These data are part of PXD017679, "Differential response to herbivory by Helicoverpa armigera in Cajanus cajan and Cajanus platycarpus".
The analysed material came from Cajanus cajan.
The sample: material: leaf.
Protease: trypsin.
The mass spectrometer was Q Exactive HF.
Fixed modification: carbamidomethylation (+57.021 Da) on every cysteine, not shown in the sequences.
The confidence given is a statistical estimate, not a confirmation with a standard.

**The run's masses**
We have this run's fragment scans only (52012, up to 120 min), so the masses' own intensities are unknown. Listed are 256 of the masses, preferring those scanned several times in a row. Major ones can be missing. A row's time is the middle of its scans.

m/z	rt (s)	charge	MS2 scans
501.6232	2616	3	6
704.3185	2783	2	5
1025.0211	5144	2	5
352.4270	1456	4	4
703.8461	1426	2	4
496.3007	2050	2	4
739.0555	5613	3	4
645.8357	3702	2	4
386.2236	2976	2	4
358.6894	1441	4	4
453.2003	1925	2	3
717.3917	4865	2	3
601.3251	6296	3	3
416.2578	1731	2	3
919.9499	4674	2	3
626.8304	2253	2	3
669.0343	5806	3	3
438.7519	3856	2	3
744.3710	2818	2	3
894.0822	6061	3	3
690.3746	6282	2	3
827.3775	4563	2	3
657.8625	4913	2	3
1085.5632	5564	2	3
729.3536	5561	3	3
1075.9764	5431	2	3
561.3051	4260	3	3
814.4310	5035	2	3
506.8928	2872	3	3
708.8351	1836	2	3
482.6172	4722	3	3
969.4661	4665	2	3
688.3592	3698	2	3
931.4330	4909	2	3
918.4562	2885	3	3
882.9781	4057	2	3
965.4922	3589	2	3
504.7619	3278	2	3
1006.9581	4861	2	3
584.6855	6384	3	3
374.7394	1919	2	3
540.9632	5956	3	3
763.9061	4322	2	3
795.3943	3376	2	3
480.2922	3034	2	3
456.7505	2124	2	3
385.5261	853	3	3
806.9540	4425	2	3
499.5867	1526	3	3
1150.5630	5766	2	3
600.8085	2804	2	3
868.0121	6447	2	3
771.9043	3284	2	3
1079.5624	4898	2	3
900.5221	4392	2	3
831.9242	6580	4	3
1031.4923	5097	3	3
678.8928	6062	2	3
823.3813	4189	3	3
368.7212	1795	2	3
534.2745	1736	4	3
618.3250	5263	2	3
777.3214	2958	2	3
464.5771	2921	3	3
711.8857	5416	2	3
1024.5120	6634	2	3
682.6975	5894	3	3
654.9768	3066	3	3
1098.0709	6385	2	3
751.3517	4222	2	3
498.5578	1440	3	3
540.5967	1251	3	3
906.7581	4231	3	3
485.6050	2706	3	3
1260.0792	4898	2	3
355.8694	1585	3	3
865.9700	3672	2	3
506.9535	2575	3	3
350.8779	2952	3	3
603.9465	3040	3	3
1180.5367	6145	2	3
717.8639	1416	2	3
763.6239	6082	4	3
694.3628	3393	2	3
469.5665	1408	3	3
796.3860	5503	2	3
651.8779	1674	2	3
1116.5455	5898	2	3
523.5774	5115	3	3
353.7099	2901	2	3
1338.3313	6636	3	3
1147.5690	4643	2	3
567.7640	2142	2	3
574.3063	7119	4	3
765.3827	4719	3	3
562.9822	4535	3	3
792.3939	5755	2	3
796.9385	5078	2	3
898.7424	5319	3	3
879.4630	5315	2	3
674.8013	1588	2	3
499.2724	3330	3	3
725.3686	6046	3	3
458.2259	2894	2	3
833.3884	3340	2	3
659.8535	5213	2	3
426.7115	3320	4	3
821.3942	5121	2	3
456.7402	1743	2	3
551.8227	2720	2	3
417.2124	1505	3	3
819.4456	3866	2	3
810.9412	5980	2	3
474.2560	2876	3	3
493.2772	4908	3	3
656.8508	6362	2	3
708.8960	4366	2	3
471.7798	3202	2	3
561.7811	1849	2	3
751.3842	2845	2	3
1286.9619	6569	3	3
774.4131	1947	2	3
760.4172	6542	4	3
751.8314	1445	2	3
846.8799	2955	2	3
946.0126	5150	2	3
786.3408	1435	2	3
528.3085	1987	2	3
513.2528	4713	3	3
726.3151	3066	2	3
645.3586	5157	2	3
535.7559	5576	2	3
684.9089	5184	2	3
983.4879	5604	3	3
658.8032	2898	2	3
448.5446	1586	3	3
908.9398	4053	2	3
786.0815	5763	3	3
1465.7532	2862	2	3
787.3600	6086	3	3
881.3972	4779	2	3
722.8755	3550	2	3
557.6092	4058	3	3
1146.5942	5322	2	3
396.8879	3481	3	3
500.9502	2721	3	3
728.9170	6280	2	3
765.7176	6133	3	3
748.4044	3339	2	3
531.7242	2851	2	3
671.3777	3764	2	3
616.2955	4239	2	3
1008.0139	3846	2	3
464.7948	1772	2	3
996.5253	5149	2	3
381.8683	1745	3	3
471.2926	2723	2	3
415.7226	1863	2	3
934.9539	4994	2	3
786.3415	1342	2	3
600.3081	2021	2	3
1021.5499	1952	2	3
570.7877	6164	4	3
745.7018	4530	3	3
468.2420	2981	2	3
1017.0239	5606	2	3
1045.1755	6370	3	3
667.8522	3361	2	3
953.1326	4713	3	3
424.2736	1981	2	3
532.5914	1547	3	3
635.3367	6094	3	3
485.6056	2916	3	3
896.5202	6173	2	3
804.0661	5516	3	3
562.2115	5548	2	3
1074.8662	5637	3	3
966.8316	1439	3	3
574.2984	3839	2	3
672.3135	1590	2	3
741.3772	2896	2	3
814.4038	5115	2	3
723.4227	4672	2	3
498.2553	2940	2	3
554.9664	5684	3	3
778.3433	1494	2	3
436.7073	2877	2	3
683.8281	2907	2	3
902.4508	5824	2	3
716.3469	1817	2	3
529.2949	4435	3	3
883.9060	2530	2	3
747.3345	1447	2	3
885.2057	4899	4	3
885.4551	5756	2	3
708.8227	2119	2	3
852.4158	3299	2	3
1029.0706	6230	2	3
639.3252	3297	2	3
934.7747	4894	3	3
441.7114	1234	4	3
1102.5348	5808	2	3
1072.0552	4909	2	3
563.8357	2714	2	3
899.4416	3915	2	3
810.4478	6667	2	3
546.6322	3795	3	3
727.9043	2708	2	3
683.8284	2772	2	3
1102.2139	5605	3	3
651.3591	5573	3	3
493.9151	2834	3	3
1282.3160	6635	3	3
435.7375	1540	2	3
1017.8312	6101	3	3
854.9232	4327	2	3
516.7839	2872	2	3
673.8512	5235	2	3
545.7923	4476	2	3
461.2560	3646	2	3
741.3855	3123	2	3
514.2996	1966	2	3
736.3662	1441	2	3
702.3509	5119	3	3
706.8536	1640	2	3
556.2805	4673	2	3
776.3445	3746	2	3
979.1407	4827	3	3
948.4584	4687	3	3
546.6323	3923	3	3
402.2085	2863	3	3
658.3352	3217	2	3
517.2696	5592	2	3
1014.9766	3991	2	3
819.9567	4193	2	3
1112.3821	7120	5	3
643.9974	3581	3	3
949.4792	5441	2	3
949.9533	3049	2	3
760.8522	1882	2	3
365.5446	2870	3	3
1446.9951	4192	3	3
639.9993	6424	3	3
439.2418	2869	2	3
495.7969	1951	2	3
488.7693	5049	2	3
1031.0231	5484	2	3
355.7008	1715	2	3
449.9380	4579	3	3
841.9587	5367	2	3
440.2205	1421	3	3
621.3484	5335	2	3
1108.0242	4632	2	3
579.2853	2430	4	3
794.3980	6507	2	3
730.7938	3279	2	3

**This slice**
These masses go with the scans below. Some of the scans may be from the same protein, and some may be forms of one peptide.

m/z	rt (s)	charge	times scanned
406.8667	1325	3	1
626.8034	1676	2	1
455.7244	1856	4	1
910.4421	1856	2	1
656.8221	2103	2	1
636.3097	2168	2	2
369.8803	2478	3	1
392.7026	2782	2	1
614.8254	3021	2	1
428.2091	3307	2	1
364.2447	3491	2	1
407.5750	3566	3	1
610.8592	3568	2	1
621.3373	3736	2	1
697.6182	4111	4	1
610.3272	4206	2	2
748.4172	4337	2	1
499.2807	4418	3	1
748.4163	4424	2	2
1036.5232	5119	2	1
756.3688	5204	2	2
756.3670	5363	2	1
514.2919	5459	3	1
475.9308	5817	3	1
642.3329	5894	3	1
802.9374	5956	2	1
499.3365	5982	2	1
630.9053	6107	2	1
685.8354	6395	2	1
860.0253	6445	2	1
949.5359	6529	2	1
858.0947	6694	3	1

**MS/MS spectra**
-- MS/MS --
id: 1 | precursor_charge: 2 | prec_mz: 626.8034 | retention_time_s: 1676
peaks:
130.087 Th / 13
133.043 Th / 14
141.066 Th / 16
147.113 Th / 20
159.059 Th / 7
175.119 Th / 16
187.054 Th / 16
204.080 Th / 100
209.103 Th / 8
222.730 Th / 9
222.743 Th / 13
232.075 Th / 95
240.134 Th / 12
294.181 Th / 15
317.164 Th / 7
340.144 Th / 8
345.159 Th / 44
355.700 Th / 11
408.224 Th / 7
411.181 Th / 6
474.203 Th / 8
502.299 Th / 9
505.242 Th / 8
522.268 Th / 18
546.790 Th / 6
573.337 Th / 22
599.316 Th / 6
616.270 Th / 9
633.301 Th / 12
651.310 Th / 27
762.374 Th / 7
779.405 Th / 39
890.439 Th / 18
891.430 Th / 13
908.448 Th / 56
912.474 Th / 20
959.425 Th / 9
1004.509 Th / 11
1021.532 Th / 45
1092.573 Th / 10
Fragment ions: [(147.11, "y1"), (294.18, "y2"), (408.22, "y3"), (522.27, "y4"), (651.31, "y5"), (779.41, "y6"), (908.45, "y7"), (1021.53, "y8"), (1092.57, "y9"), (546.79, "y9++"), (232.08, "b2"), (345.16, "b3"), (474.20, "b4"), (959.43, "b8"), (130.09, "y1-NH3"), (505.24, "y4-NH3"), (633.30, "y5-H2O"), (762.37, "y6-NH3"), (890.44, "y7-H2O"), (891.43, "y7-NH3"), (1004.51, "y8-NH3"), (133.04, "a1"), (204.08, "a2"), (317.16, "a3")]
Proposed sequence: CAIEKENNFK
Reliability: almost certain, 99%
Lower-ranked matches: none close
Protein: Catalase (KK1_030561, A0A151RZ96)

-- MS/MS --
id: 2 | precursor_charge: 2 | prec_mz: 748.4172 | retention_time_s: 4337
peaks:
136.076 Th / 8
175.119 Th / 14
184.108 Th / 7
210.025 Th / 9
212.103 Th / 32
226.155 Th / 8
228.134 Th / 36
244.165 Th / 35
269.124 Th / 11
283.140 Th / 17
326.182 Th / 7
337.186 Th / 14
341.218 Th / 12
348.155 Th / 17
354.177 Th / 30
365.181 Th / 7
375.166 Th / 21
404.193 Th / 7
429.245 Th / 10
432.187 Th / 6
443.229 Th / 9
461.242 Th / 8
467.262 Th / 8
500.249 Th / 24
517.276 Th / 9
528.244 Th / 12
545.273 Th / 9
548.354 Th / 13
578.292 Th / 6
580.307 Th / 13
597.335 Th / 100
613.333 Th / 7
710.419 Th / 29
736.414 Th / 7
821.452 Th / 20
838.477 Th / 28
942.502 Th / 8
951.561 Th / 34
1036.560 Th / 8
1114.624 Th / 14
Fragment ions: [(244.17, "y2"), (429.25, "y4"), (597.34, "y6"), (710.42, "y7"), (838.48, "y8"), (951.56, "y9"), (1114.62, "y10"), (545.27, "b5"), (226.16, "y2-H2O"), (580.31, "y6-NH3"), (821.45, "y8-NH3"), (365.18, "b4-NH3"), (528.24, "b5-NH3"), (517.28, "a5"), (184.11, "internal-PN-CO"), (212.10, "internal-PN"), (269.12, "internal-GPN"), (283.14, "internal-PAN"), (354.18, "internal-PANA"), (375.17, "internal-PNY"), (432.19, "internal-GPNY"), (136.08, "imm(Y)")]
Proposed sequence: LGPNYLQIPANAPK
Reliability: about even, 50%
Lower-ranked matches: LGPNYLQLPANAPK, about even, 50%
Leucine and isoleucine cannot be told apart here.
Protein: Catalase (KK1_030561, A0A151RZ96)

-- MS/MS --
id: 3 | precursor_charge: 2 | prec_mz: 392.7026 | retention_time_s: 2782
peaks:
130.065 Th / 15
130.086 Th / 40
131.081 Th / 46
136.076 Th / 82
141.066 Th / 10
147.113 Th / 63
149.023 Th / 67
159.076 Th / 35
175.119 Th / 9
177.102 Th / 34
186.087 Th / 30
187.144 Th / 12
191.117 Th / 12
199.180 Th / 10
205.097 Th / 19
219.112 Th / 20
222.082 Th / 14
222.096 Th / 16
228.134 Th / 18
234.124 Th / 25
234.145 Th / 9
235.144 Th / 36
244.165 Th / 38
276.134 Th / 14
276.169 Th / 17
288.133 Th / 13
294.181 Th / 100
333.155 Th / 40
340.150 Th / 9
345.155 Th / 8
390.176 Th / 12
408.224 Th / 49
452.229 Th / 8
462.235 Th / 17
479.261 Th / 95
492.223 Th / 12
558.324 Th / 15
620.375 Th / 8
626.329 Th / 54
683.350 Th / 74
Fragment ions: [(147.11, "y1"), (294.18, "y2"), (408.22, "y3"), (479.26, "y4"), (626.33, "y5"), (683.35, "y6"), (159.08, "b2"), (130.09, "y1-NH3"), (276.17, "y2-H2O"), (462.24, "y4-NH3"), (141.07, "b2-H2O"), (288.13, "b3-H2O"), (131.08, "a2"), (177.10, "internal-GF-CO"), (186.09, "internal-AN"), (191.12, "internal-FA-CO"), (205.10, "internal-GF"), (219.11, "internal-FA"), (276.13, "internal-GFA"), (333.16, "internal-FAN"), (390.18, "internal-GFAN")]
Proposed sequence: TGFANFK
Reliability: almost certain, 99%
Lower-ranked matches: none close
Protein: Carbonic anhydrase (KK1_001104, A0A151SJ86)

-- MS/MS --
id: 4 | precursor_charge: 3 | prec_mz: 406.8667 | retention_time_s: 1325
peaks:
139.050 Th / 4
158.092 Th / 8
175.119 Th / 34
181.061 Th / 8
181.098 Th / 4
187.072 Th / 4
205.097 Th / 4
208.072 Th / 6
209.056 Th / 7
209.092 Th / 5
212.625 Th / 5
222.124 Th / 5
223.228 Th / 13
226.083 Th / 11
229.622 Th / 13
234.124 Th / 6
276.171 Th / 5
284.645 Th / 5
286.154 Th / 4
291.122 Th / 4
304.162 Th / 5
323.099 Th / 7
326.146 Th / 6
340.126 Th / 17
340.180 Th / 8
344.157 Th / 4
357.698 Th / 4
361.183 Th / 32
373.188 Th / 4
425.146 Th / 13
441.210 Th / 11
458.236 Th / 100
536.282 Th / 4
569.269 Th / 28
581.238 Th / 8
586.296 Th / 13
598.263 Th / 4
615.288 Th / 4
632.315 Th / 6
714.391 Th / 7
Fragment ions: [(175.12, "y1"), (304.16, "y2"), (361.18, "y3"), (181.10, "y3++"), (458.24, "y4"), (229.62, "y4++"), (586.30, "y5"), (714.39, "y6"), (357.70, "y6++"), (158.09, "y1-NH3"), (286.15, "y2-H2O"), (344.16, "y3-NH3"), (441.21, "y4-NH3"), (569.27, "y5-NH3"), (284.65, "y5-H2O++"), (226.08, "b2-H2O"), (340.13, "b3-H2O"), (615.29, "b5-H2O"), (187.07, "internal-GE"), (276.17, "internal-FK")]
Proposed sequence: ENNFKQPGER
Reliability: almost certain, 99%
Lower-ranked matches: none close
Protein: Catalase (KK1_030561, A0A151RZ96)

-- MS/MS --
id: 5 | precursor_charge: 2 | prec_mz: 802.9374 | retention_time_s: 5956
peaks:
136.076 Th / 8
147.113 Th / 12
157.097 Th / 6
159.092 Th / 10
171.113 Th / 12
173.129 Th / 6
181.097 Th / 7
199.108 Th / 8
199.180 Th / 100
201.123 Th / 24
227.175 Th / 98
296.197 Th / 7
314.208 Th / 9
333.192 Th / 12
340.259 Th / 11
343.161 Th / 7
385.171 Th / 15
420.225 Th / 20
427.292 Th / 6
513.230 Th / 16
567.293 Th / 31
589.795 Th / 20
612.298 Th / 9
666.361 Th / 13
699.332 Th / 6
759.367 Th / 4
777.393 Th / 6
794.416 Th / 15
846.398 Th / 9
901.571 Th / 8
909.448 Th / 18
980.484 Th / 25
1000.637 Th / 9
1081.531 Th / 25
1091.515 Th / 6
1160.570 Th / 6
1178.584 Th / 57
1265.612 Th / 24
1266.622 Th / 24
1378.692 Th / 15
Fragment ions: [(147.11, "y1"), (333.19, "y2"), (420.23, "y3"), (567.29, "y4"), (666.36, "y5"), (794.42, "y6"), (909.45, "y7"), (980.48, "y8"), (1081.53, "y9"), (1178.58, "y10"), (589.80, "y10++"), (1265.61, "y11"), (1378.69, "y12"), (227.18, "b2"), (340.26, "b3"), (427.29, "b4"), (777.39, "y6-NH3"), (1160.57, "y10-H2O"), (199.18, "a2"), (171.11, "internal-PT-CO"), (173.13, "internal-LS-CO"), (181.10, "internal-PT-H2O"), (199.11, "internal-PT"), (201.12, "internal-LS"), (296.20, "internal-LLS-H2O"), (314.21, "internal-LLS"), (343.16, "internal-DQV"), (385.17, "internal-PTAD"), (513.23, "internal-PTADQ"), (612.30, "internal-PTADQV"), (159.09, "imm(W)"), (1266.62, "y11 13C")]
Proposed sequence: LLLSPTADQVFSWK
Reliability: almost certain, 99%
Lower-ranked matches: none close
Protein: Uncharacterized protein C18orf8 (KK1_009855, A0A151TU75)

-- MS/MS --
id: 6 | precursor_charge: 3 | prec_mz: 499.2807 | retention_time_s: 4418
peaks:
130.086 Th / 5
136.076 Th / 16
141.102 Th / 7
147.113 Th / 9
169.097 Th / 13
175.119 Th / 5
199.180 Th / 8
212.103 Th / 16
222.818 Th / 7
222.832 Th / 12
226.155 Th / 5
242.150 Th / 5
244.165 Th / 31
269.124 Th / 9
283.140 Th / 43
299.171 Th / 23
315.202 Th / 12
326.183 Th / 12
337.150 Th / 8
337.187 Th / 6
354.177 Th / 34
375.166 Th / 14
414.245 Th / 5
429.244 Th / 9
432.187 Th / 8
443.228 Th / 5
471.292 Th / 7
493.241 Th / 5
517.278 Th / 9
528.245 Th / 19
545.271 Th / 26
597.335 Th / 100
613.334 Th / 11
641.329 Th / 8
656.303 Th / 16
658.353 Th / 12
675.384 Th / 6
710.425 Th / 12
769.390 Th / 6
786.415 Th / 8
Fragment ions: [(147.11, "y1"), (244.17, "y2"), (315.20, "y3"), (429.24, "y4"), (597.34, "y6"), (299.17, "y6++"), (710.43, "y7"), (545.27, "b5"), (658.35, "b6"), (786.42, "b7"), (130.09, "y1-NH3"), (226.16, "y2-H2O"), (528.25, "b5-NH3"), (641.33, "b6-NH3"), (769.39, "b7-NH3"), (517.28, "a5"), (141.10, "internal-PA-CO"), (169.10, "internal-PA"), (212.10, "internal-PN"), (242.15, "internal-LQ"), (269.12, "internal-GPN"), (283.14, "internal-PAN"), (354.18, "internal-PANA"), (375.17, "internal-PNY"), (432.19, "internal-GPNY"), (136.08, "imm(Y)")]
Proposed sequence: LGPNYLQIPANAPK
Reliability: about even, 50%
Lower-ranked matches: LGPNYLQLPANAPK, about even, 50%
Leucine and isoleucine cannot be told apart here.
Protein: Catalase (KK1_030561, A0A151RZ96)

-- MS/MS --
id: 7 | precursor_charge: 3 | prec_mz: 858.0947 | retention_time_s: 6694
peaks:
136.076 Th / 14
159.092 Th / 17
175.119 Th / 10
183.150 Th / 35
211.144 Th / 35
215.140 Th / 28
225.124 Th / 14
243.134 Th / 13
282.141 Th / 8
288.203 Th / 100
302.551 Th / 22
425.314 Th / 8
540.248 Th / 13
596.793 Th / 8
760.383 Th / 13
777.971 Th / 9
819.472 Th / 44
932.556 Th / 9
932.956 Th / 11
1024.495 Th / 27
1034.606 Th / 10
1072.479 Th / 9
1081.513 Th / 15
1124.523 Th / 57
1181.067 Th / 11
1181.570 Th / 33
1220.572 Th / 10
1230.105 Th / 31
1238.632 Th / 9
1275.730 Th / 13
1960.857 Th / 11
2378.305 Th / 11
Fragment ions: no ion series assigned
Proposed sequence: unassigned

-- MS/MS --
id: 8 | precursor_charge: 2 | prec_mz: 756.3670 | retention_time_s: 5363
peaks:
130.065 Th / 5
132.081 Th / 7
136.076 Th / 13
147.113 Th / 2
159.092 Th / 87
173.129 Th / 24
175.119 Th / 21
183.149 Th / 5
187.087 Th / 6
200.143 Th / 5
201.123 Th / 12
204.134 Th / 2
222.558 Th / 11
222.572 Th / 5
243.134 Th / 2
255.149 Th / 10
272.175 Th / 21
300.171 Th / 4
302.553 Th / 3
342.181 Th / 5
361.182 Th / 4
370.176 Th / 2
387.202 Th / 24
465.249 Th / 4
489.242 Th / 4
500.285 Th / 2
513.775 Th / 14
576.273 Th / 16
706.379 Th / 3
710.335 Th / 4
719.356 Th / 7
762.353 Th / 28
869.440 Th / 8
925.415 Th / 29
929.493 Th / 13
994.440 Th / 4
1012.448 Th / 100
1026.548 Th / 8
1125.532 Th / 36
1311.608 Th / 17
Fragment ions: [(175.12, "y1"), (361.18, "y3"), (489.24, "y4"), (576.27, "y5"), (762.35, "y6"), (925.42, "y7"), (500.29, "internal-VWIT"), (136.08, "imm(Y)"), (159.09, "imm(W)")]
Proposed sequence: SVWITYWSQADR
Reliability: almost certain, 99%
Lower-ranked matches: none close
Protein: Catalase (KK1_030561, A0A151RZ96)

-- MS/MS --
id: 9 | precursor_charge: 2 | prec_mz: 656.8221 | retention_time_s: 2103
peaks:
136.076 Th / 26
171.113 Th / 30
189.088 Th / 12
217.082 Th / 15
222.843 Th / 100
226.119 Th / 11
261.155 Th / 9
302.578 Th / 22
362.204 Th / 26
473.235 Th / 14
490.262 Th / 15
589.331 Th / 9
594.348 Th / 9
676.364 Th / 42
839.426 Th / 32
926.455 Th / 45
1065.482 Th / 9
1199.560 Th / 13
Fragment ions: [(261.16, "y2"), (362.20, "y3"), (490.26, "y4"), (589.33, "y5"), (676.36, "y6"), (839.43, "y7"), (926.46, "y8"), (1199.56, "y11"), (171.11, "b2"), (473.24, "y4-NH3"), (189.09, "internal-SE-CO"), (217.08, "internal-SE"), (136.08, "imm(Y)")]
Proposed sequence: LGSESYSVQTNK
Reliability: almost certain, 99%
Lower-ranked matches: none close
Protein: EKC/KEOPS complex subunit GON7 (KK1_014901, A0A151SXE9)

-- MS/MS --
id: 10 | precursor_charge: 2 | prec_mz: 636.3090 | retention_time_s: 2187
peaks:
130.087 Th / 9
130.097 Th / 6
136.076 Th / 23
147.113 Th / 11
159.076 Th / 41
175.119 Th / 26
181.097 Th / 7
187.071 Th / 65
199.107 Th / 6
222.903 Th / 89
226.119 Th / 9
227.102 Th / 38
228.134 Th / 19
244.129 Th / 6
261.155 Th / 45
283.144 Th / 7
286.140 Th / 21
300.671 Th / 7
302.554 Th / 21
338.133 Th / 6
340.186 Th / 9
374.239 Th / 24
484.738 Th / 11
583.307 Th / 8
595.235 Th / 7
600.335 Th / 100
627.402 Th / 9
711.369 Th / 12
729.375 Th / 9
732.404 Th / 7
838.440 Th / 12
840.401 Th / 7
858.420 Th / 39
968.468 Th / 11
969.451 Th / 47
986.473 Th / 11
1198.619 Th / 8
Fragment ions: [(147.11, "y1"), (261.16, "y2"), (374.24, "y3"), (600.34, "y5"), (300.67, "y5++"), (729.38, "y6"), (858.42, "y7"), (986.47, "y8"), (187.07, "b2"), (286.14, "b3"), (130.09, "y1-NH3"), (244.13, "y2-NH3"), (583.31, "y5-NH3"), (711.37, "y6-H2O"), (968.47, "y8-H2O"), (969.45, "y8-NH3"), (484.74, "y8-H2O++"), (159.08, "a2"), (199.11, "internal-EP-CO"), (227.10, "internal-EP"), (228.13, "internal-VQ"), (340.19, "internal-PEI")]
Proposed sequence: DAVQEEPEINK
Reliability: almost certain, 99%
Lower-ranked matches: none close
Protein: Membrane protein At1g63010 family (KK1_039873, A0A151R8B7)

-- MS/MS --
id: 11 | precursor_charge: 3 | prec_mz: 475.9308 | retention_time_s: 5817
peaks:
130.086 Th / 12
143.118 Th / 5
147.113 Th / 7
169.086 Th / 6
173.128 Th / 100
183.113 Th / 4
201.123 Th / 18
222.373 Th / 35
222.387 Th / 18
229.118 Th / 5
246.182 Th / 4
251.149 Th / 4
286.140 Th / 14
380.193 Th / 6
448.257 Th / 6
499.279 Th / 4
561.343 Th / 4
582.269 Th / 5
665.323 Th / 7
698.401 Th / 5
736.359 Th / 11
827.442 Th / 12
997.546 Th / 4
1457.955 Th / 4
Fragment ions: [(147.11, "y1"), (246.18, "y2"), (448.26, "y4"), (561.34, "y5"), (698.40, "y6"), (827.44, "y7"), (997.55, "y9"), (499.28, "y9++"), (201.12, "b2"), (130.09, "y1-NH3"), (183.11, "b2-H2O"), (173.13, "a2"), (229.12, "internal-LD"), (251.15, "internal-HI"), (286.14, "internal-LDG"), (380.19, "internal-IEH")]
Proposed sequence: SLLDGIEHIAMVK
Reliability: highly likely, 95%
Lower-ranked matches: SILDGIEHIAMVK, less likely, 5%
Leucine and isoleucine cannot be told apart here.
Protein: GTP cyclohydrolase II (KK1_023588, A0A151T277)

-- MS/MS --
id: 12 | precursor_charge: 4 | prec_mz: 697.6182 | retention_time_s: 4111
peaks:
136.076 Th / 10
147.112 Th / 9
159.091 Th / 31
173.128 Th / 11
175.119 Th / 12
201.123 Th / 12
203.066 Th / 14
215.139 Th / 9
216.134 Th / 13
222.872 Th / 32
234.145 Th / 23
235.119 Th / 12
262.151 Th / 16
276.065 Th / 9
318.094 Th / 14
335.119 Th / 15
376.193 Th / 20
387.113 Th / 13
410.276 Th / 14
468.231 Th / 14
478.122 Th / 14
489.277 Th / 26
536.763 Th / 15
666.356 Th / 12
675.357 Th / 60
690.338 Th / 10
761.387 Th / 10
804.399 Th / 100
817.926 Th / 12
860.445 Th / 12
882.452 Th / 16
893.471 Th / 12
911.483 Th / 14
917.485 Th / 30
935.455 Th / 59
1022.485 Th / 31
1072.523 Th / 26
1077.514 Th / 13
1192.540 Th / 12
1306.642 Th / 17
Fragment ions: [(147.11, "y1"), (234.15, "y2"), (860.45, "y9"), (1072.52, "y11"), (536.76, "y11++"), (1306.64, "y13"), (761.39, "y15++"), (817.93, "y16++"), (882.45, "y17++"), (911.48, "b9"), (216.13, "y2-H2O"), (893.47, "b9-H2O"), (410.28, "internal-KPLA")]
Proposed sequence: EDGSLKPLAIELSKPHPDGDNLGAVSK
Reliability: highly likely, 90%
Lower-ranked matches: none close
Protein: Lipoxygenase (KK1_018219, A0A151T9A0)
Likely co-fragmented peptide: SDDCIEWLNSR, charge 2, m/z 697.80; its peaks: y1 175.12, b2 203.07, y2 262.15, b3 318.09, y3 376.19, b4 478.12, y4 489.28, y5 675.36, y6 804.40, y7 917.49, y8 1077.51, y9 1192.54

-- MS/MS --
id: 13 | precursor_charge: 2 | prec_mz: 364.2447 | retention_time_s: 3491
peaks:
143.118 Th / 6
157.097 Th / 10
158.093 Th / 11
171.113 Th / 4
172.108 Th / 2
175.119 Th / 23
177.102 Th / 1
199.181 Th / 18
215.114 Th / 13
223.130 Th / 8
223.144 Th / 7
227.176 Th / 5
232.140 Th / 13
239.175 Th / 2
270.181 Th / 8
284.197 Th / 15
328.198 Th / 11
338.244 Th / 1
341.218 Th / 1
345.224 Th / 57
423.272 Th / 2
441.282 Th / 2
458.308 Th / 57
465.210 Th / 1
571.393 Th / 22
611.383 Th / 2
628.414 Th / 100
Fragment ions: [(175.12, "y1"), (232.14, "y2"), (345.22, "y3"), (458.31, "y4"), (571.39, "y5"), (628.41, "y6"), (157.10, "b2"), (270.18, "b3"), (158.09, "y1-NH3"), (215.11, "y2-NH3"), (328.20, "y3-NH3"), (441.28, "y4-NH3"), (611.38, "y6-NH3"), (143.12, "internal-GL-CO"), (171.11, "internal-GL"), (199.18, "internal-LL-CO"), (227.18, "internal-LL"), (284.20, "internal-GLL")]
Proposed sequence: VGLLLGR
Reliability: almost certain, 99%
Lower-ranked matches: none close
Protein: Uncharacterized protein (KK1_026096, A0A151SBA7)

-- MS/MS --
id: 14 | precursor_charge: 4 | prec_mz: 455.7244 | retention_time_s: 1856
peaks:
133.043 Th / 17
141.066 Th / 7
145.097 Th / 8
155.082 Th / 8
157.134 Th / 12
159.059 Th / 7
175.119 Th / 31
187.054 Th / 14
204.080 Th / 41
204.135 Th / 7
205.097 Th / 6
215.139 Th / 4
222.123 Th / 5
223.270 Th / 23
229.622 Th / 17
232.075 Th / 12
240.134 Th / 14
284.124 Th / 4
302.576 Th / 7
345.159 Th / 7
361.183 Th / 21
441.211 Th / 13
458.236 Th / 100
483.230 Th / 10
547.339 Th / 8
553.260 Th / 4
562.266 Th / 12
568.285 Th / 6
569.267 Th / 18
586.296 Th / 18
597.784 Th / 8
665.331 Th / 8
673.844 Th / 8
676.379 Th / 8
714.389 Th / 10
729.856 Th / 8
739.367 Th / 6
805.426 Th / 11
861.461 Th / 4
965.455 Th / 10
Compared with scan 1, this peptide measures about 567.28 Da heavier. The peaks in common include scan 1's b2 and b3. Moved by the same mass: scan 1's y1 to 714.39 (y6 here), y2 to 861.46 (y7 here).
Fragment ions: [(175.12, "y1"), (361.18, "y3"), (458.24, "y4"), (229.62, "y4++"), (586.30, "y5"), (714.39, "y6"), (861.46, "y7"), (673.84, "y11++"), (232.08, "b2"), (345.16, "b3"), (441.21, "y4-NH3"), (568.29, "y5-H2O"), (569.27, "y5-NH3"), (665.33, "y11-NH3++"), (729.86, "y12-NH3++"), (133.04, "a1"), (204.08, "a2"), (155.08, "internal-PG"), (284.12, "internal-PGE")]
Proposed sequence: CAIEKENNFKQPGER
Reliability: almost certain, 99%
Lower-ranked matches: none close
Protein: Catalase (KK1_030561, A0A151RZ96)

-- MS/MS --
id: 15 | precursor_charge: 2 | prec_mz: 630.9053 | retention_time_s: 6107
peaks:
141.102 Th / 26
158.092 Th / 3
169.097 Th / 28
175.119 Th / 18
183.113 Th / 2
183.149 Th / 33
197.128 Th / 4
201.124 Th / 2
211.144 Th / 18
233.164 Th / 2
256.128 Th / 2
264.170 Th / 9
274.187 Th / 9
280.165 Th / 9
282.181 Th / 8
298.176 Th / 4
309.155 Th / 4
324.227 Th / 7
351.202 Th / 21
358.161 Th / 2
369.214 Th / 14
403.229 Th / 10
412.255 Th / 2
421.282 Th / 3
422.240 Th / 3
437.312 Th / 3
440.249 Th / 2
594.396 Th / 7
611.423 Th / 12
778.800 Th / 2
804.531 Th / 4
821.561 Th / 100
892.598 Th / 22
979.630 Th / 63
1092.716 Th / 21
Fragment ions: [(175.12, "y1"), (611.42, "y5"), (821.56, "y7"), (892.60, "y8"), (979.63, "y9"), (1092.72, "y10"), (169.10, "b2"), (282.18, "b3"), (369.21, "b4"), (440.25, "b5"), (158.09, "y1-NH3"), (594.40, "y5-NH3"), (804.53, "y7-NH3"), (264.17, "b3-H2O"), (351.20, "b4-H2O"), (422.24, "b5-H2O"), (141.10, "a2"), (412.26, "a5"), (183.11, "internal-IS-H2O"), (183.15, "internal-PI-CO"), (201.12, "internal-IS"), (211.14, "internal-PI"), (256.13, "internal-SAP"), (280.17, "internal-PIS-H2O"), (298.18, "internal-PIS"), (324.23, "internal-LPL"), (421.28, "internal-PLPL"), (437.31, "internal-LPLL")]
Proposed sequence: APISAPLPLLLR
Reliability: almost certain, 99%
Lower-ranked matches: none close
Protein: Uncharacterized protein C18orf8 (KK1_009855, A0A151TU75)

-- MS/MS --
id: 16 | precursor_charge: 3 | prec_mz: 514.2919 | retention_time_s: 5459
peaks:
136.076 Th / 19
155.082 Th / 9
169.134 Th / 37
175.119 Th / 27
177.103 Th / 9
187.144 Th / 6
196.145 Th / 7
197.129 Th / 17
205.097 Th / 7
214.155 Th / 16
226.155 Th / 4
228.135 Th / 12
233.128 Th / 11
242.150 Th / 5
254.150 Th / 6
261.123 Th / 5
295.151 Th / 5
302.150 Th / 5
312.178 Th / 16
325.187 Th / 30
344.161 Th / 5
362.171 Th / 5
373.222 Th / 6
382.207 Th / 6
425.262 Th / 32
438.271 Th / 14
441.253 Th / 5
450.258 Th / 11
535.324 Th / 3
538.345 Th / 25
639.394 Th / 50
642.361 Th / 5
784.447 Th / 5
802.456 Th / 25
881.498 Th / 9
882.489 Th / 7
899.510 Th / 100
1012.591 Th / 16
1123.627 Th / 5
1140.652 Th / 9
Fragment ions: [(175.12, "y1"), (312.18, "y2"), (425.26, "y3"), (538.35, "y4"), (639.39, "y5"), (802.46, "y6"), (899.51, "y7"), (450.26, "y7++"), (1012.59, "y8"), (1140.65, "y9"), (205.10, "b2"), (302.15, "b3"), (642.36, "b6"), (295.15, "y2-NH3"), (784.45, "y6-H2O"), (881.50, "y7-H2O"), (882.49, "y7-NH3"), (441.25, "y7-H2O++"), (1123.63, "y9-NH3"), (177.10, "a2"), (155.08, "internal-GP"), (169.13, "internal-PV-CO"), (197.13, "internal-PV"), (214.16, "internal-QL-CO"), (228.14, "internal-VQ"), (233.13, "internal-PY-CO"), (242.15, "internal-QL"), (254.15, "internal-GPV"), (261.12, "internal-PY"), (325.19, "internal-PVQ"), (344.16, "internal-PYT-H2O"), (362.17, "internal-PYT"), (382.21, "internal-GPVQ"), (438.27, "internal-PVQL"), (535.32, "internal-PVQLP"), (136.08, "imm(Y)")]
Proposed sequence: FGPVQLPYTLLHR
Reliability: almost certain, 99%
Lower-ranked matches: none close
Protein: Lipoxygenase (KK1_018219, A0A151T9A0)

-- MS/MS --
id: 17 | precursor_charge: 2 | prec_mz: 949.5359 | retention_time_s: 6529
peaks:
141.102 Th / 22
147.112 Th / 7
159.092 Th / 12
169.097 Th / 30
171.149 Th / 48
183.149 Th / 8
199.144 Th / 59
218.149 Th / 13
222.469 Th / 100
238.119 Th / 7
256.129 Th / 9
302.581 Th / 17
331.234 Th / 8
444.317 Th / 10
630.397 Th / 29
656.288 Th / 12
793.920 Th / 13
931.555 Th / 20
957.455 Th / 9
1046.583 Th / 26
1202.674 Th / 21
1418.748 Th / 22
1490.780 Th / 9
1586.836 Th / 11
Fragment ions: [(147.11, "y1"), (218.15, "y2"), (331.23, "y3"), (444.32, "y4"), (630.40, "y5"), (931.56, "y8"), (1046.58, "y9"), (1202.67, "y11"), (1418.75, "y13"), (1586.84, "y15"), (793.92, "y15++"), (199.14, "b2"), (171.15, "a2"), (141.10, "internal-PA-CO"), (169.10, "internal-PA"), (238.12, "internal-PAS-H2O"), (256.13, "internal-PAS"), (159.09, "imm(W)")]
Proposed sequence: VVLPASEGVDSTIWLLAK
Reliability: almost certain, 99%
Lower-ranked matches: none close
Protein: Lipoxygenase (KK1_018219, A0A151T9A0)

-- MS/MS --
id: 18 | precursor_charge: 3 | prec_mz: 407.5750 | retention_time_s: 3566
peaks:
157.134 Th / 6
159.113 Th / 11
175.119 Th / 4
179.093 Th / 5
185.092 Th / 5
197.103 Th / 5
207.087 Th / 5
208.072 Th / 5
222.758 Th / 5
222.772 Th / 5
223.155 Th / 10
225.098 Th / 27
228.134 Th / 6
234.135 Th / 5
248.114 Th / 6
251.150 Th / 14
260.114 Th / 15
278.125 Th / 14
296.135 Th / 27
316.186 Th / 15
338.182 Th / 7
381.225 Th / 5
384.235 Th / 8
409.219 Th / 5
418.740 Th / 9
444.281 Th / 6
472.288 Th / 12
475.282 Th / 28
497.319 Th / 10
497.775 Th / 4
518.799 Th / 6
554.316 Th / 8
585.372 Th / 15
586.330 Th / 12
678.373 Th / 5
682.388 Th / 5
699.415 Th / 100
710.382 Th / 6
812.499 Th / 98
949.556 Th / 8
Fragment ions: [(316.19, "y3"), (472.29, "y4"), (585.37, "y5"), (699.42, "y6"), (812.50, "y7"), (949.56, "y8"), (475.28, "y8++"), (518.80, "y9++"), (554.32, "y10++"), (409.22, "b4"), (228.13, "y4-NH3++"), (682.39, "y6-NH3"), (157.13, "a2"), (381.23, "a4"), (185.09, "internal-PS"), (197.10, "internal-SH-CO"), (207.09, "internal-SH-H2O"), (223.16, "internal-HL-CO"), (225.10, "internal-SH"), (251.15, "internal-HL"), (278.13, "internal-ASH-H2O"), (296.14, "internal-ASH"), (338.18, "internal-SHL"), (384.24, "internal-NLR"), (497.32, "internal-LNLR")]
Proposed sequence: IASHLNLRPSI
Reliability: almost certain, 99%
Lower-ranked matches: none close
Protein: Catalase (KK1_030561, A0A151RZ96)

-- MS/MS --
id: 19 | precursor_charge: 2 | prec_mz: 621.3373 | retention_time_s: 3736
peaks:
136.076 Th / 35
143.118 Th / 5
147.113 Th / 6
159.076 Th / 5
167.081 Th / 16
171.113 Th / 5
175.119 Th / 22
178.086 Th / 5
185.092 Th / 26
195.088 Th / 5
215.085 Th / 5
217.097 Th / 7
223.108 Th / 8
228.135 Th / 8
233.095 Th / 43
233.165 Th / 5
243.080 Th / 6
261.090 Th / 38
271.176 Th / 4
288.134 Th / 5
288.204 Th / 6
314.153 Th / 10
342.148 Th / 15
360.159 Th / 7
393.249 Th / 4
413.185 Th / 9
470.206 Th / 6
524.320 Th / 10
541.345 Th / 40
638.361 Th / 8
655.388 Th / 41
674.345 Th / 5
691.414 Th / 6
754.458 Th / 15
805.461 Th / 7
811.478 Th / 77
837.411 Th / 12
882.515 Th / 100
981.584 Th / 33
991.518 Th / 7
Fragment ions: [(175.12, "y1"), (288.20, "y2"), (541.35, "y5"), (655.39, "y6"), (754.46, "y7"), (811.48, "y8"), (882.52, "y9"), (981.58, "y10"), (261.09, "b2"), (360.16, "b3"), (271.18, "y2-NH3"), (524.32, "y5-NH3"), (638.36, "y6-NH3"), (243.08, "b2-H2O"), (342.15, "b3-H2O"), (413.19, "b4-H2O"), (470.21, "b5-H2O"), (233.10, "a2"), (143.12, "internal-VA-CO"), (171.11, "internal-VA"), (228.14, "internal-VAG")]
Proposed sequence: EMVAGVNPGVIR
Reliability: almost certain, 99%
Lower-ranked matches: none close
Protein: Lipoxygenase (KK1_018219, A0A151T9A0)

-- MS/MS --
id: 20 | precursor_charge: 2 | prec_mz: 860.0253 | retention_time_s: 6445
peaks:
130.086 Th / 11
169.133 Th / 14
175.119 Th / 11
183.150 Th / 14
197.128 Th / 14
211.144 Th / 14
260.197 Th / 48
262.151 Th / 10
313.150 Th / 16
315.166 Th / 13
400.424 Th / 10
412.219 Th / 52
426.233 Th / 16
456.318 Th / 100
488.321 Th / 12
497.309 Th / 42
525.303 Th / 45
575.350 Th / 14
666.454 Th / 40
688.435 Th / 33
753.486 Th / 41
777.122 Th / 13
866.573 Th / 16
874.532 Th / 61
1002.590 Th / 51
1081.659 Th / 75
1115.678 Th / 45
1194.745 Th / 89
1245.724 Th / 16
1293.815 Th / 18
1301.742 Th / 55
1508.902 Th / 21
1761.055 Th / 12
Fragment ions: [(260.20, "y2"), (456.32, "y4"), (666.45, "y6"), (753.49, "y7"), (866.57, "y8"), (1081.66, "y10"), (1194.75, "y11"), (1293.82, "y12"), (1508.90, "y14"), (211.14, "b2"), (426.23, "b4"), (525.30, "b5"), (130.09, "y1-NH3"), (1245.72, "b12-H2O"), (183.15, "a2"), (497.31, "a5"), (169.13, "internal-PV-CO"), (197.13, "internal-PV"), (313.15, "internal-PTN"), (315.17, "internal-TNV"), (412.22, "internal-PTNV")]
Proposed sequence: LPTNVLSQISPLPVLK
Reliability: almost certain, 99%
Lower-ranked matches: none close
Protein: Lipoxygenase (KK1_018219, A0A151T9A0)

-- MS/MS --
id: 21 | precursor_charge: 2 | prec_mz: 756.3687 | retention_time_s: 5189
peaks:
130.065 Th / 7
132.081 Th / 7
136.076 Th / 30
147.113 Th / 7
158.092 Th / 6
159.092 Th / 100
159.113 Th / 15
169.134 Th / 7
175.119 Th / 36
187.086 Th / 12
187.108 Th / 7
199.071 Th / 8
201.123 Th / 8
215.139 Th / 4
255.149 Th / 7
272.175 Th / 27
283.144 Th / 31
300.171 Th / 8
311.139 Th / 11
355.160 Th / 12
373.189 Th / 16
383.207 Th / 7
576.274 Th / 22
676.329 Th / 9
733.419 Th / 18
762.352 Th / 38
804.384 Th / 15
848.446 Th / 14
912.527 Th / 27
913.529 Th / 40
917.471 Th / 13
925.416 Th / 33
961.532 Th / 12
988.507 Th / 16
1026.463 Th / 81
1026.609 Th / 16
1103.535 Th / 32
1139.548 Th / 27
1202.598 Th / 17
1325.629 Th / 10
The same precursor as scan 8, but 3 min earlier. Shared peaks include scan 8's y1, y5, y6 and y7.
Fragment ions: [(175.12, "y1"), (576.27, "y5"), (762.35, "y6"), (925.42, "y7"), (1026.46, "y8"), (1139.55, "y9"), (1325.63, "y10"), (187.11, "b2"), (373.19, "b3"), (158.09, "y1-NH3"), (159.11, "a2"), (215.14, "internal-IT"), (272.18, "internal-WI-CO"), (300.17, "internal-WI"), (136.08, "imm(Y)"), (159.09, "imm(W)")]
Proposed sequence: SVWITYWSQADR
Reliability: almost certain, 99%
Lower-ranked matches: none close
Protein: Catalase (KK1_030561, A0A151RZ96)

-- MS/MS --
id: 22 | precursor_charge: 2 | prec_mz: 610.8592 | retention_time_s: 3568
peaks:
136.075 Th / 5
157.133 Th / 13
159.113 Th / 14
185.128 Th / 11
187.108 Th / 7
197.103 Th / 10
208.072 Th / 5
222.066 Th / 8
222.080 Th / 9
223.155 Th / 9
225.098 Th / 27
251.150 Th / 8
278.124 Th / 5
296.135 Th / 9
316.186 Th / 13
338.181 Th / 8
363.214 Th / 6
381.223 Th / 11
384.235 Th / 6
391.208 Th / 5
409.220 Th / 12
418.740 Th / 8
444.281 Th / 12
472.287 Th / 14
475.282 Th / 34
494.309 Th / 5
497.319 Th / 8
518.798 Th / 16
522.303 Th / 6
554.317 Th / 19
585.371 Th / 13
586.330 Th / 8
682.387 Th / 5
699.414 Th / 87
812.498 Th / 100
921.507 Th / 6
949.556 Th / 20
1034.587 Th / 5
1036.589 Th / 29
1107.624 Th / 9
The same neutral mass as scan 18, in a different charge state and at about the same time. The peaks in common include that scan's y4, y5, y6, y7, y8, y8++, y9++ and y10++.
Fragment ions: [(316.19, "y3"), (472.29, "y4"), (585.37, "y5"), (699.41, "y6"), (812.50, "y7"), (949.56, "y8"), (475.28, "y8++"), (1036.59, "y9"), (518.80, "y9++"), (1107.62, "y10"), (554.32, "y10++"), (185.13, "b2"), (409.22, "b4"), (522.30, "b5"), (682.39, "y6-NH3"), (391.21, "b4-H2O"), (157.13, "a2"), (381.22, "a4"), (494.31, "a5"), (197.10, "internal-SH-CO"), (223.16, "internal-HL-CO"), (225.10, "internal-SH"), (251.15, "internal-HL"), (278.12, "internal-ASH-H2O"), (296.14, "internal-ASH"), (338.18, "internal-SHL"), (384.24, "internal-NLR"), (497.32, "internal-LNLR")]
Proposed sequence: IASHLNLRPSI
Reliability: almost certain, 99%
Lower-ranked matches: none close
Protein: Catalase (KK1_030561, A0A151RZ96)

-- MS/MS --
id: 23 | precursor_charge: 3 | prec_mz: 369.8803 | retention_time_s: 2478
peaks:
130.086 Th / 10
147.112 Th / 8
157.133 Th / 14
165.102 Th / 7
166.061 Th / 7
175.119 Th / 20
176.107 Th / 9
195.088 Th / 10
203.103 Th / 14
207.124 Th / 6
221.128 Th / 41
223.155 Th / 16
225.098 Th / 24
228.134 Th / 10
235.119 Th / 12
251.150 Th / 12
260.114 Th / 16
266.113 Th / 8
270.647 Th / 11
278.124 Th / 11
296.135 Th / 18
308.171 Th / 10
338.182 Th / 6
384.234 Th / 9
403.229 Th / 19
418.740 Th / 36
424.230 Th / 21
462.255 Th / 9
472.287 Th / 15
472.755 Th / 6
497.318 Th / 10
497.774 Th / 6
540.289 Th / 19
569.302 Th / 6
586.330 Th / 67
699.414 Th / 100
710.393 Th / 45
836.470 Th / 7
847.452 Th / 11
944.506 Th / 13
Against scan 18, this peptide measures about 113.08 Da lighter. Shifted by that mass: that scan's y3 to 203.10 (y2 here), y5 to 472.29 (y4 here), y6 to 586.33 (y5 here), y7 to 699.41 (y6 here), y8 to 836.47 (y7 here).
Fragment ions: [(203.10, "y2"), (472.29, "y4"), (586.33, "y5"), (699.41, "y6"), (836.47, "y7"), (418.74, "y7++"), (462.26, "y8++"), (497.77, "y9++"), (228.13, "y4-NH3++"), (569.30, "y5-NH3"), (157.13, "a2"), (223.16, "internal-HL-CO"), (225.10, "internal-SH"), (251.15, "internal-HL"), (278.12, "internal-ASH-H2O"), (296.14, "internal-ASH"), (338.18, "internal-SHL"), (384.23, "internal-NLR"), (497.32, "internal-LNLR")]
Proposed sequence: IASHLNLRPS
Reliability: almost certain, 99%
Lower-ranked matches: none close
Protein: Catalase (KK1_030561, A0A151RZ96)

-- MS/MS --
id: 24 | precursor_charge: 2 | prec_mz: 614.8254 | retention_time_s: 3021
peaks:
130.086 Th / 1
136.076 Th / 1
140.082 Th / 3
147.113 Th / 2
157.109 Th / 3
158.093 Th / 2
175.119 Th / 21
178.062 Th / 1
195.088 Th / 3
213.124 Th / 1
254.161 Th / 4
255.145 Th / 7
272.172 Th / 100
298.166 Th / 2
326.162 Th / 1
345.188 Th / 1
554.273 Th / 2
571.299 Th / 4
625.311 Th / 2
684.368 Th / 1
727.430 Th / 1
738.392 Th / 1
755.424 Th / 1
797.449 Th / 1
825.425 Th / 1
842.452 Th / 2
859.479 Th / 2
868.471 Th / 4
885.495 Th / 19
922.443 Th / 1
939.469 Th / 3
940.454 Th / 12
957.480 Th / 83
Fragment ions: [(175.12, "y1"), (272.17, "y2"), (571.30, "b4"), (755.42, "b6"), (842.45, "b7"), (957.48, "b8"), (157.11, "y1-H2O"), (158.09, "y1-NH3"), (254.16, "y2-H2O"), (255.15, "y2-NH3"), (326.16, "b2-NH3"), (554.27, "b4-NH3"), (625.31, "b5-NH3"), (738.39, "b6-NH3"), (825.43, "b7-NH3"), (939.47, "b8-H2O"), (940.45, "b8-NH3"), (727.43, "a6")]
Proposed sequence: RWVEALSDPR
Reliability: almost certain, 99%
Lower-ranked matches: none close
Protein: Catalase (KK1_030561, A0A151RZ96)

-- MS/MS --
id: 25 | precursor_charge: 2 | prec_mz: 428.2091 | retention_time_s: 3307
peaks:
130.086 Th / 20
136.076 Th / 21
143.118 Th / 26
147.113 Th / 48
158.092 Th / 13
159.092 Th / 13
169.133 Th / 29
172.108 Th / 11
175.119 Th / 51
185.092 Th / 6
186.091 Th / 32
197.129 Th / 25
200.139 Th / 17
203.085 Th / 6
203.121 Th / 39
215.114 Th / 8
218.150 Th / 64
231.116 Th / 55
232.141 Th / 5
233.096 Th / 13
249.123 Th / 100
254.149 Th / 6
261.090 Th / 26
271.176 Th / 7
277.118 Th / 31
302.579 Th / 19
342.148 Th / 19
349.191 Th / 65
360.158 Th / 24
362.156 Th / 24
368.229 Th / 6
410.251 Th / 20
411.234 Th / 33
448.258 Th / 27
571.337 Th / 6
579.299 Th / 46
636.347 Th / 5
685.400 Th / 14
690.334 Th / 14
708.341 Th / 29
Fragment ions: [(147.11, "y1"), (218.15, "y2"), (349.19, "y3"), (448.26, "y4"), (579.30, "y5"), (708.34, "y6"), (277.12, "b2"), (130.09, "y1-NH3"), (200.14, "y2-H2O"), (690.33, "y6-H2O"), (249.12, "a2"), (203.09, "internal-MA"), (203.12, "internal-MV-CO"), (231.12, "internal-MV"), (233.10, "internal-EM-CO"), (261.09, "internal-EM"), (342.15, "internal-EMV-H2O"), (360.16, "internal-EMV"), (362.16, "internal-MVM")]
Proposed sequence: FEMVMAK
Reliability: almost certain, 99%
Lower-ranked matches: none close
Protein: Uncharacterized protein C18orf8 (KK1_009855, A0A151TU75)

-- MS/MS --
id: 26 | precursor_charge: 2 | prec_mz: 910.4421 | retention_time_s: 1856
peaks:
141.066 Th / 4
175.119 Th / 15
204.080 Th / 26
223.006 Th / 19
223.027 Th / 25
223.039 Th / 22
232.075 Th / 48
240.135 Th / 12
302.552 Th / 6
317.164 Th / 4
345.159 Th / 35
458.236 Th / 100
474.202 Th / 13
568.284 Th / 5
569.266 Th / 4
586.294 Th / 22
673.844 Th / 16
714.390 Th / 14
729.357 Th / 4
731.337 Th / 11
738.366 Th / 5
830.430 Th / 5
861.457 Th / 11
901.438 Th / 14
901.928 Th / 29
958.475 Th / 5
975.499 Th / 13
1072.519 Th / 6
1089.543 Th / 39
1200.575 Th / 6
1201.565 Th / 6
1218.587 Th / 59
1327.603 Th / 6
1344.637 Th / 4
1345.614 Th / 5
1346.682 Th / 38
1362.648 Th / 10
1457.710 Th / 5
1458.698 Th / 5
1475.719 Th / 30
The same neutral mass as scan 14, at another charge and at about the same time. Recurring here: that scan's b2, b3, y1, y4, y5, y6, y7 and y11++.
Fragment ions: [(175.12, "y1"), (458.24, "y4"), (586.29, "y5"), (714.39, "y6"), (861.46, "y7"), (975.50, "y8"), (1089.54, "y9"), (1218.59, "y10"), (1346.68, "y11"), (673.84, "y11++"), (1475.72, "y12"), (738.37, "y12++"), (830.43, "y14++"), (232.08, "b2"), (345.16, "b3"), (474.20, "b4"), (731.34, "b6"), (1362.65, "b11"), (568.28, "y5-H2O"), (569.27, "y5-NH3"), (958.48, "y8-NH3"), (1072.52, "y9-NH3"), (1200.58, "y10-H2O"), (1201.57, "y10-NH3"), (1457.71, "y12-H2O"), (1458.70, "y12-NH3"), (729.36, "y12-H2O++"), (1344.64, "b11-H2O"), (1345.61, "b11-NH3"), (204.08, "a2"), (317.16, "a3"), (901.44, "parent-H2O++"), (901.93, "parent-NH3++")]
Proposed sequence: CAIEKENNFKQPGER
Reliability: almost certain, 99%
Lower-ranked matches: none close
Protein: Catalase (KK1_030561, A0A151RZ96)

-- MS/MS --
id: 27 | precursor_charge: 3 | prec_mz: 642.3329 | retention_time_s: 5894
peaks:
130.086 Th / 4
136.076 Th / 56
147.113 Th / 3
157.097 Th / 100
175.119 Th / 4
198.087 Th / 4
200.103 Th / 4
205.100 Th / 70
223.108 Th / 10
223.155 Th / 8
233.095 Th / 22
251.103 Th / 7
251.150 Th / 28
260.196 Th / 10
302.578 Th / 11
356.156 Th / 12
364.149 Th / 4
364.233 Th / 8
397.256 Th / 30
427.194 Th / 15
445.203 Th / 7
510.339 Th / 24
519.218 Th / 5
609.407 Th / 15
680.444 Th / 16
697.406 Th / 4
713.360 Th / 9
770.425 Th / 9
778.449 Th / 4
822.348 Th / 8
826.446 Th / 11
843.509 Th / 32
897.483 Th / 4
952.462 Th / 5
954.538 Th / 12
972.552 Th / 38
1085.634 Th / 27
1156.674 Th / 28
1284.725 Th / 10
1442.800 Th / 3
Fragment ions: [(147.11, "y1"), (260.20, "y2"), (397.26, "y3"), (510.34, "y4"), (609.41, "y5"), (680.44, "y6"), (843.51, "y7"), (972.55, "y8"), (1085.63, "y9"), (1156.67, "y10"), (1284.73, "y12"), (1442.80, "y14"), (233.10, "b2"), (130.09, "y1-NH3"), (954.54, "y8-H2O"), (822.35, "b9-H2O"), (205.10, "a2"), (200.10, "internal-GAA"), (223.11, "internal-YS-CO"), (223.16, "internal-LH-CO"), (251.10, "internal-YS"), (251.15, "internal-LH"), (364.15, "internal-EYA"), (364.23, "internal-LHL"), (136.08, "imm(Y)")]
Proposed sequence: TMYSGTGAAIEYAVLHLK
Reliability: almost certain, 99%
Lower-ranked matches: none close
Protein: Carbonic anhydrase (KK1_001104, A0A151SJ86)

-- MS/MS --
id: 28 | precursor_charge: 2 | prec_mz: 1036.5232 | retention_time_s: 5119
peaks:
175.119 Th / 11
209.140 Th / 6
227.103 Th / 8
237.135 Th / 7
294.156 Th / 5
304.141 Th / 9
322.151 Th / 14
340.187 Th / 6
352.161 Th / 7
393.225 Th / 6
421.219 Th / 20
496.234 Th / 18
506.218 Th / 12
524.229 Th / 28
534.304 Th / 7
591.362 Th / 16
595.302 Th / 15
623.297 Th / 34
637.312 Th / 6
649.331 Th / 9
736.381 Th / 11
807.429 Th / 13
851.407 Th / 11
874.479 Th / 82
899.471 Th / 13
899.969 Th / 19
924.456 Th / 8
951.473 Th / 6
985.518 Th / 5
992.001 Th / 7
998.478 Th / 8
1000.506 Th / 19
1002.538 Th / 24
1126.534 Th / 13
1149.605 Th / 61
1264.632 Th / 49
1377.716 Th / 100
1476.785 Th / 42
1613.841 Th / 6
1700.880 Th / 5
Fragment ions: [(175.12, "y1"), (591.36, "y5"), (874.48, "y8"), (1002.54, "y9"), (1149.61, "y10"), (1264.63, "y11"), (1377.72, "y12"), (985.52, "y9-NH3"), (304.14, "internal-PSH-H2O"), (322.15, "internal-PSH")]
Proposed sequence: VCPSHILDFQPGEAFVVR at M+1
Reliability: highly likely, 90%
Lower-ranked matches: none close
Protein: Carbonic anhydrase (KK1_001104, A0A151SJ86)

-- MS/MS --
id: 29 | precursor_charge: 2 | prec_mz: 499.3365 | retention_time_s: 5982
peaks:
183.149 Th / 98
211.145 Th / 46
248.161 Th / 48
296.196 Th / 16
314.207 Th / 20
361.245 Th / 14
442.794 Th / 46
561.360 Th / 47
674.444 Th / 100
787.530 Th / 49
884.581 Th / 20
Fragment ions: [(248.16, "y2"), (361.25, "y3"), (561.36, "y5"), (674.44, "y6"), (787.53, "y7"), (884.58, "y8"), (442.79, "y8++"), (211.15, "b2"), (183.15, "a2"), (296.20, "internal-LLS-H2O"), (314.21, "internal-LLS")]
Proposed sequence: IPLLSLITK
Reliability: almost certain, 99%
Lower-ranked matches: none close
Protein: GTP cyclohydrolase II (KK1_023588, A0A151T277)

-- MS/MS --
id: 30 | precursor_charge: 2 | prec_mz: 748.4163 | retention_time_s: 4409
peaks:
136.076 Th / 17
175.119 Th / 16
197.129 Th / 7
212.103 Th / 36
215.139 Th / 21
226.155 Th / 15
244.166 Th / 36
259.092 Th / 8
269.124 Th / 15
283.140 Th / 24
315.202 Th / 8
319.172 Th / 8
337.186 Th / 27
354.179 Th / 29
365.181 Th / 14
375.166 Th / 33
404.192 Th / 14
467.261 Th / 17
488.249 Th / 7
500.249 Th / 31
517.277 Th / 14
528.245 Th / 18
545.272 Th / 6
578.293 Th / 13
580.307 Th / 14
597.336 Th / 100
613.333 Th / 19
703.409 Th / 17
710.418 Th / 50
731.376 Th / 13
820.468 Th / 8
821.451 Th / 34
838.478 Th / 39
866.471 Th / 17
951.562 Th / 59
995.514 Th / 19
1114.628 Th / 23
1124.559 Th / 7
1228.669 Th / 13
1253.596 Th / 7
Fragment ions: [(244.17, "y2"), (315.20, "y3"), (597.34, "y6"), (710.42, "y7"), (838.48, "y8"), (951.56, "y9"), (1114.63, "y10"), (1228.67, "y11"), (545.27, "b5"), (226.16, "y2-H2O"), (580.31, "y6-NH3"), (821.45, "y8-NH3"), (365.18, "b4-NH3"), (528.25, "b5-NH3"), (517.28, "a5"), (212.10, "internal-PN"), (269.12, "internal-GPN"), (283.14, "internal-PAN"), (354.18, "internal-PANA"), (375.17, "internal-PNY"), (488.25, "internal-PNYL"), (136.08, "imm(Y)")]
Proposed sequence: LGPNYLQIPANAPK
Reliability: about even, 50%
Lower-ranked matches: LGPNYLQLPANAPK, about even, 50%
Leucine and isoleucine cannot be told apart here.
Protein: Catalase (KK1_030561, A0A151RZ96)

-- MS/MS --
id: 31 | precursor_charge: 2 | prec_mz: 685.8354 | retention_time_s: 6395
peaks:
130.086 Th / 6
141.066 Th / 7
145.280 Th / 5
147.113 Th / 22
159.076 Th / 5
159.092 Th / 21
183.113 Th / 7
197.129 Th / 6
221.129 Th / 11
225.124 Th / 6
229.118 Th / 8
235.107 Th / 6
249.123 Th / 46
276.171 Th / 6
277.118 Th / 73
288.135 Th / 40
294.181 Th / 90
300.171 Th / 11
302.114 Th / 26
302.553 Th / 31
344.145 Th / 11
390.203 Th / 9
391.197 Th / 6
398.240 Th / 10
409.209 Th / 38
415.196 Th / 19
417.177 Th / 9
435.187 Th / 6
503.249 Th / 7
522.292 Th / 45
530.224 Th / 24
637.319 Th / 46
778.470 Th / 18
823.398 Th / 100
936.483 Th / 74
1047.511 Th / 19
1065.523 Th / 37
Fragment ions: [(147.11, "y1"), (294.18, "y2"), (409.21, "y3"), (522.29, "y4"), (637.32, "y5"), (823.40, "y6"), (936.48, "y7"), (1065.52, "y8"), (159.08, "b2"), (435.19, "b4"), (130.09, "y1-NH3"), (276.17, "y2-H2O"), (391.20, "y3-H2O"), (1047.51, "y8-H2O"), (141.07, "b2-H2O"), (288.14, "b3-H2O"), (417.18, "b4-H2O"), (221.13, "internal-TF-CO"), (229.12, "internal-DL"), (249.12, "internal-TF"), (277.12, "internal-FE"), (300.17, "internal-LW"), (302.11, "internal-WD"), (344.15, "internal-DLD"), (390.20, "internal-FEL"), (415.20, "internal-LWD"), (530.22, "internal-WDLD"), (159.09, "imm(W)")]
Proposed sequence: GTFELWDLDFK
Reliability: almost certain, 99%
Lower-ranked matches: none close
Protein: Carbonic anhydrase (KK1_001104, A0A151SJ86)

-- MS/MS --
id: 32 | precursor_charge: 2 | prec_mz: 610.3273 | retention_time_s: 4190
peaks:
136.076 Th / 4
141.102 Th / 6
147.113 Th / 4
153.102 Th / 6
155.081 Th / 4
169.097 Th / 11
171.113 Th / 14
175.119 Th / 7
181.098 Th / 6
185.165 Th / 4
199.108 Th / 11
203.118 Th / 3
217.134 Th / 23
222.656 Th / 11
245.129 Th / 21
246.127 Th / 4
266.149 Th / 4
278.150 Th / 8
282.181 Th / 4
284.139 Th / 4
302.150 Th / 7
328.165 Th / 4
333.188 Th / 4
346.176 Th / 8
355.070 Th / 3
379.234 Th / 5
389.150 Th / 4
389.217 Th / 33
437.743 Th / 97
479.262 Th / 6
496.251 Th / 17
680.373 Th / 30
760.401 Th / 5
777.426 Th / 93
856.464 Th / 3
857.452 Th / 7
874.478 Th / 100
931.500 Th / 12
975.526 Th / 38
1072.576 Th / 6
Fragment ions: [(175.12, "y1"), (333.19, "y3"), (496.25, "y4"), (680.37, "y6"), (777.43, "y7"), (389.22, "y7++"), (874.48, "y8"), (437.74, "y8++"), (975.53, "y9"), (1072.58, "y10"), (245.13, "b2"), (346.18, "b3"), (760.40, "y7-NH3"), (856.46, "y8-H2O"), (857.45, "y8-NH3"), (479.26, "y9-H2O++"), (328.17, "b3-H2O"), (217.13, "a2"), (141.10, "internal-PA-CO"), (169.10, "internal-PA"), (171.11, "internal-PT-CO"), (181.10, "internal-PT-H2O"), (199.11, "internal-PT"), (266.15, "internal-PPA"), (282.18, "internal-PAI"), (379.23, "internal-PPAI"), (136.08, "imm(Y)")]
Proposed sequence: FPTPPAIYTGR
Reliability: almost certain, 99%
Lower-ranked matches: none close
Protein: Catalase (KK1_030561, A0A151RZ96)

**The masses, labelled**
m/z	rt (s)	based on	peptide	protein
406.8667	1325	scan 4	ENNFKQPGER	Catalase (A0A151RZ96)
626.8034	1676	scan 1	CAIEKENNFK	Catalase (A0A151RZ96)
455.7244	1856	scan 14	CAIEKENNFKQPGER	Catalase (A0A151RZ96)
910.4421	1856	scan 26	CAIEKENNFKQPGER	Catalase (A0A151RZ96)
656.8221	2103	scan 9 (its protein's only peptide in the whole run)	LGSESYSVQTNK	EKC/KEOPS complex subunit GON7 (A0A151SXE9) (rests on one peptide)
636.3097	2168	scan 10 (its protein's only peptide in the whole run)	DAVQEEPEINK	Membrane protein At1g63010 family (A0A151R8B7) (rests on one peptide)
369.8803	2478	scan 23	IASHLNLRPS	Catalase (A0A151RZ96)
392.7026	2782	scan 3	TGFANFK	Carbonic anhydrase (A0A151SJ86)
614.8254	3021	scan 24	RWVEALSDPR	Catalase (A0A151RZ96)
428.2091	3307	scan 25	FEMVMAK	Uncharacterized protein C18orf8 (A0A151TU75)
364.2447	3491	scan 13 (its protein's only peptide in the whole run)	VGLLLGR	Uncharacterized protein (A0A151SBA7) (rests on one peptide)
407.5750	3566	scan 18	IASHLNLRPSI	Catalase (A0A151RZ96)
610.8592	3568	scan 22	IASHLNLRPSI	Catalase (A0A151RZ96)
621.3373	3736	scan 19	EMVAGVNPGVIR	Lipoxygenase (A0A151T9A0)
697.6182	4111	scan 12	EDGSLKPLAIELSKPHPDGDNLGAVSK	Lipoxygenase (A0A151T9A0)
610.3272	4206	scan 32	FPTPPAIYTGR	Catalase (A0A151RZ96)
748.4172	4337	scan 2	LGPNYLQIPANAPK (I or L uncertain)	Catalase (A0A151RZ96)
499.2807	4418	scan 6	LGPNYLQIPANAPK (I or L uncertain)	Catalase (A0A151RZ96)
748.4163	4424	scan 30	LGPNYLQIPANAPK (I or L uncertain)	Catalase (A0A151RZ96)
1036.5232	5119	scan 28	VCPSHILDFQPGEAFVVR at M+1	Carbonic anhydrase (A0A151SJ86)
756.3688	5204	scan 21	SVWITYWSQADR	Catalase (A0A151RZ96)
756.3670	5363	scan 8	SVWITYWSQADR	Catalase (A0A151RZ96)
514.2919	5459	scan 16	FGPVQLPYTLLHR	Lipoxygenase (A0A151T9A0)
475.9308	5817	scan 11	SLLDGIEHIAMVK	GTP cyclohydrolase II (A0A151T277)
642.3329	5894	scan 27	TMYSGTGAAIEYAVLHLK	Carbonic anhydrase (A0A151SJ86)
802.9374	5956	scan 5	LLLSPTADQVFSWK	Uncharacterized protein C18orf8 (A0A151TU75)
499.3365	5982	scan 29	IPLLSLITK	GTP cyclohydrolase II (A0A151T277)
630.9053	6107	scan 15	APISAPLPLLLR	Uncharacterized protein C18orf8 (A0A151TU75)
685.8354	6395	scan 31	GTFELWDLDFK	Carbonic anhydrase (A0A151SJ86)
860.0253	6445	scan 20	LPTNVLSQISPLPVLK	Lipoxygenase (A0A151T9A0)
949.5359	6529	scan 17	VVLPASEGVDSTIWLLAK	Lipoxygenase (A0A151T9A0)
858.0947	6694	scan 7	unassigned	-

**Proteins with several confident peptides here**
- Scans 1, 2, 4, 6, 8, 14, 18, 21, 22, 23, 24, 26, 30 and 32: 9 peptides of Catalase (KK1_030561, A0A151RZ96). These scans cover residues 353-366, 403-413, 417-431, 446-455, 462-473 and 479-489 of its 489 residues.
- Scans 3, 27, 28 and 31: 4 peptides of Carbonic anhydrase (KK1_001104, A0A151SJ86). These scans cover residues 54-60, 92-109, 121-138 and 239-249 of its 256 residues.
- Scans 5, 15 and 25: 3 peptides of Uncharacterized protein C18orf8 (KK1_009855, A0A151TU75). These scans cover residues 48-61, 206-212 and 300-311 of its 674 residues.
- Scans 11 and 29: 2 peptides of GTP cyclohydrolase II (KK1_023588, A0A151T277). These scans cover residues 261-273 and 406-414 of its 461 residues.
- Scans 12, 16, 17, 19 and 20: 5 peptides of Lipoxygenase (KK1_018219, A0A151T9A0). These scans cover residues 324-339, 374-385, 466-510 and 836-848 of its 865 residues.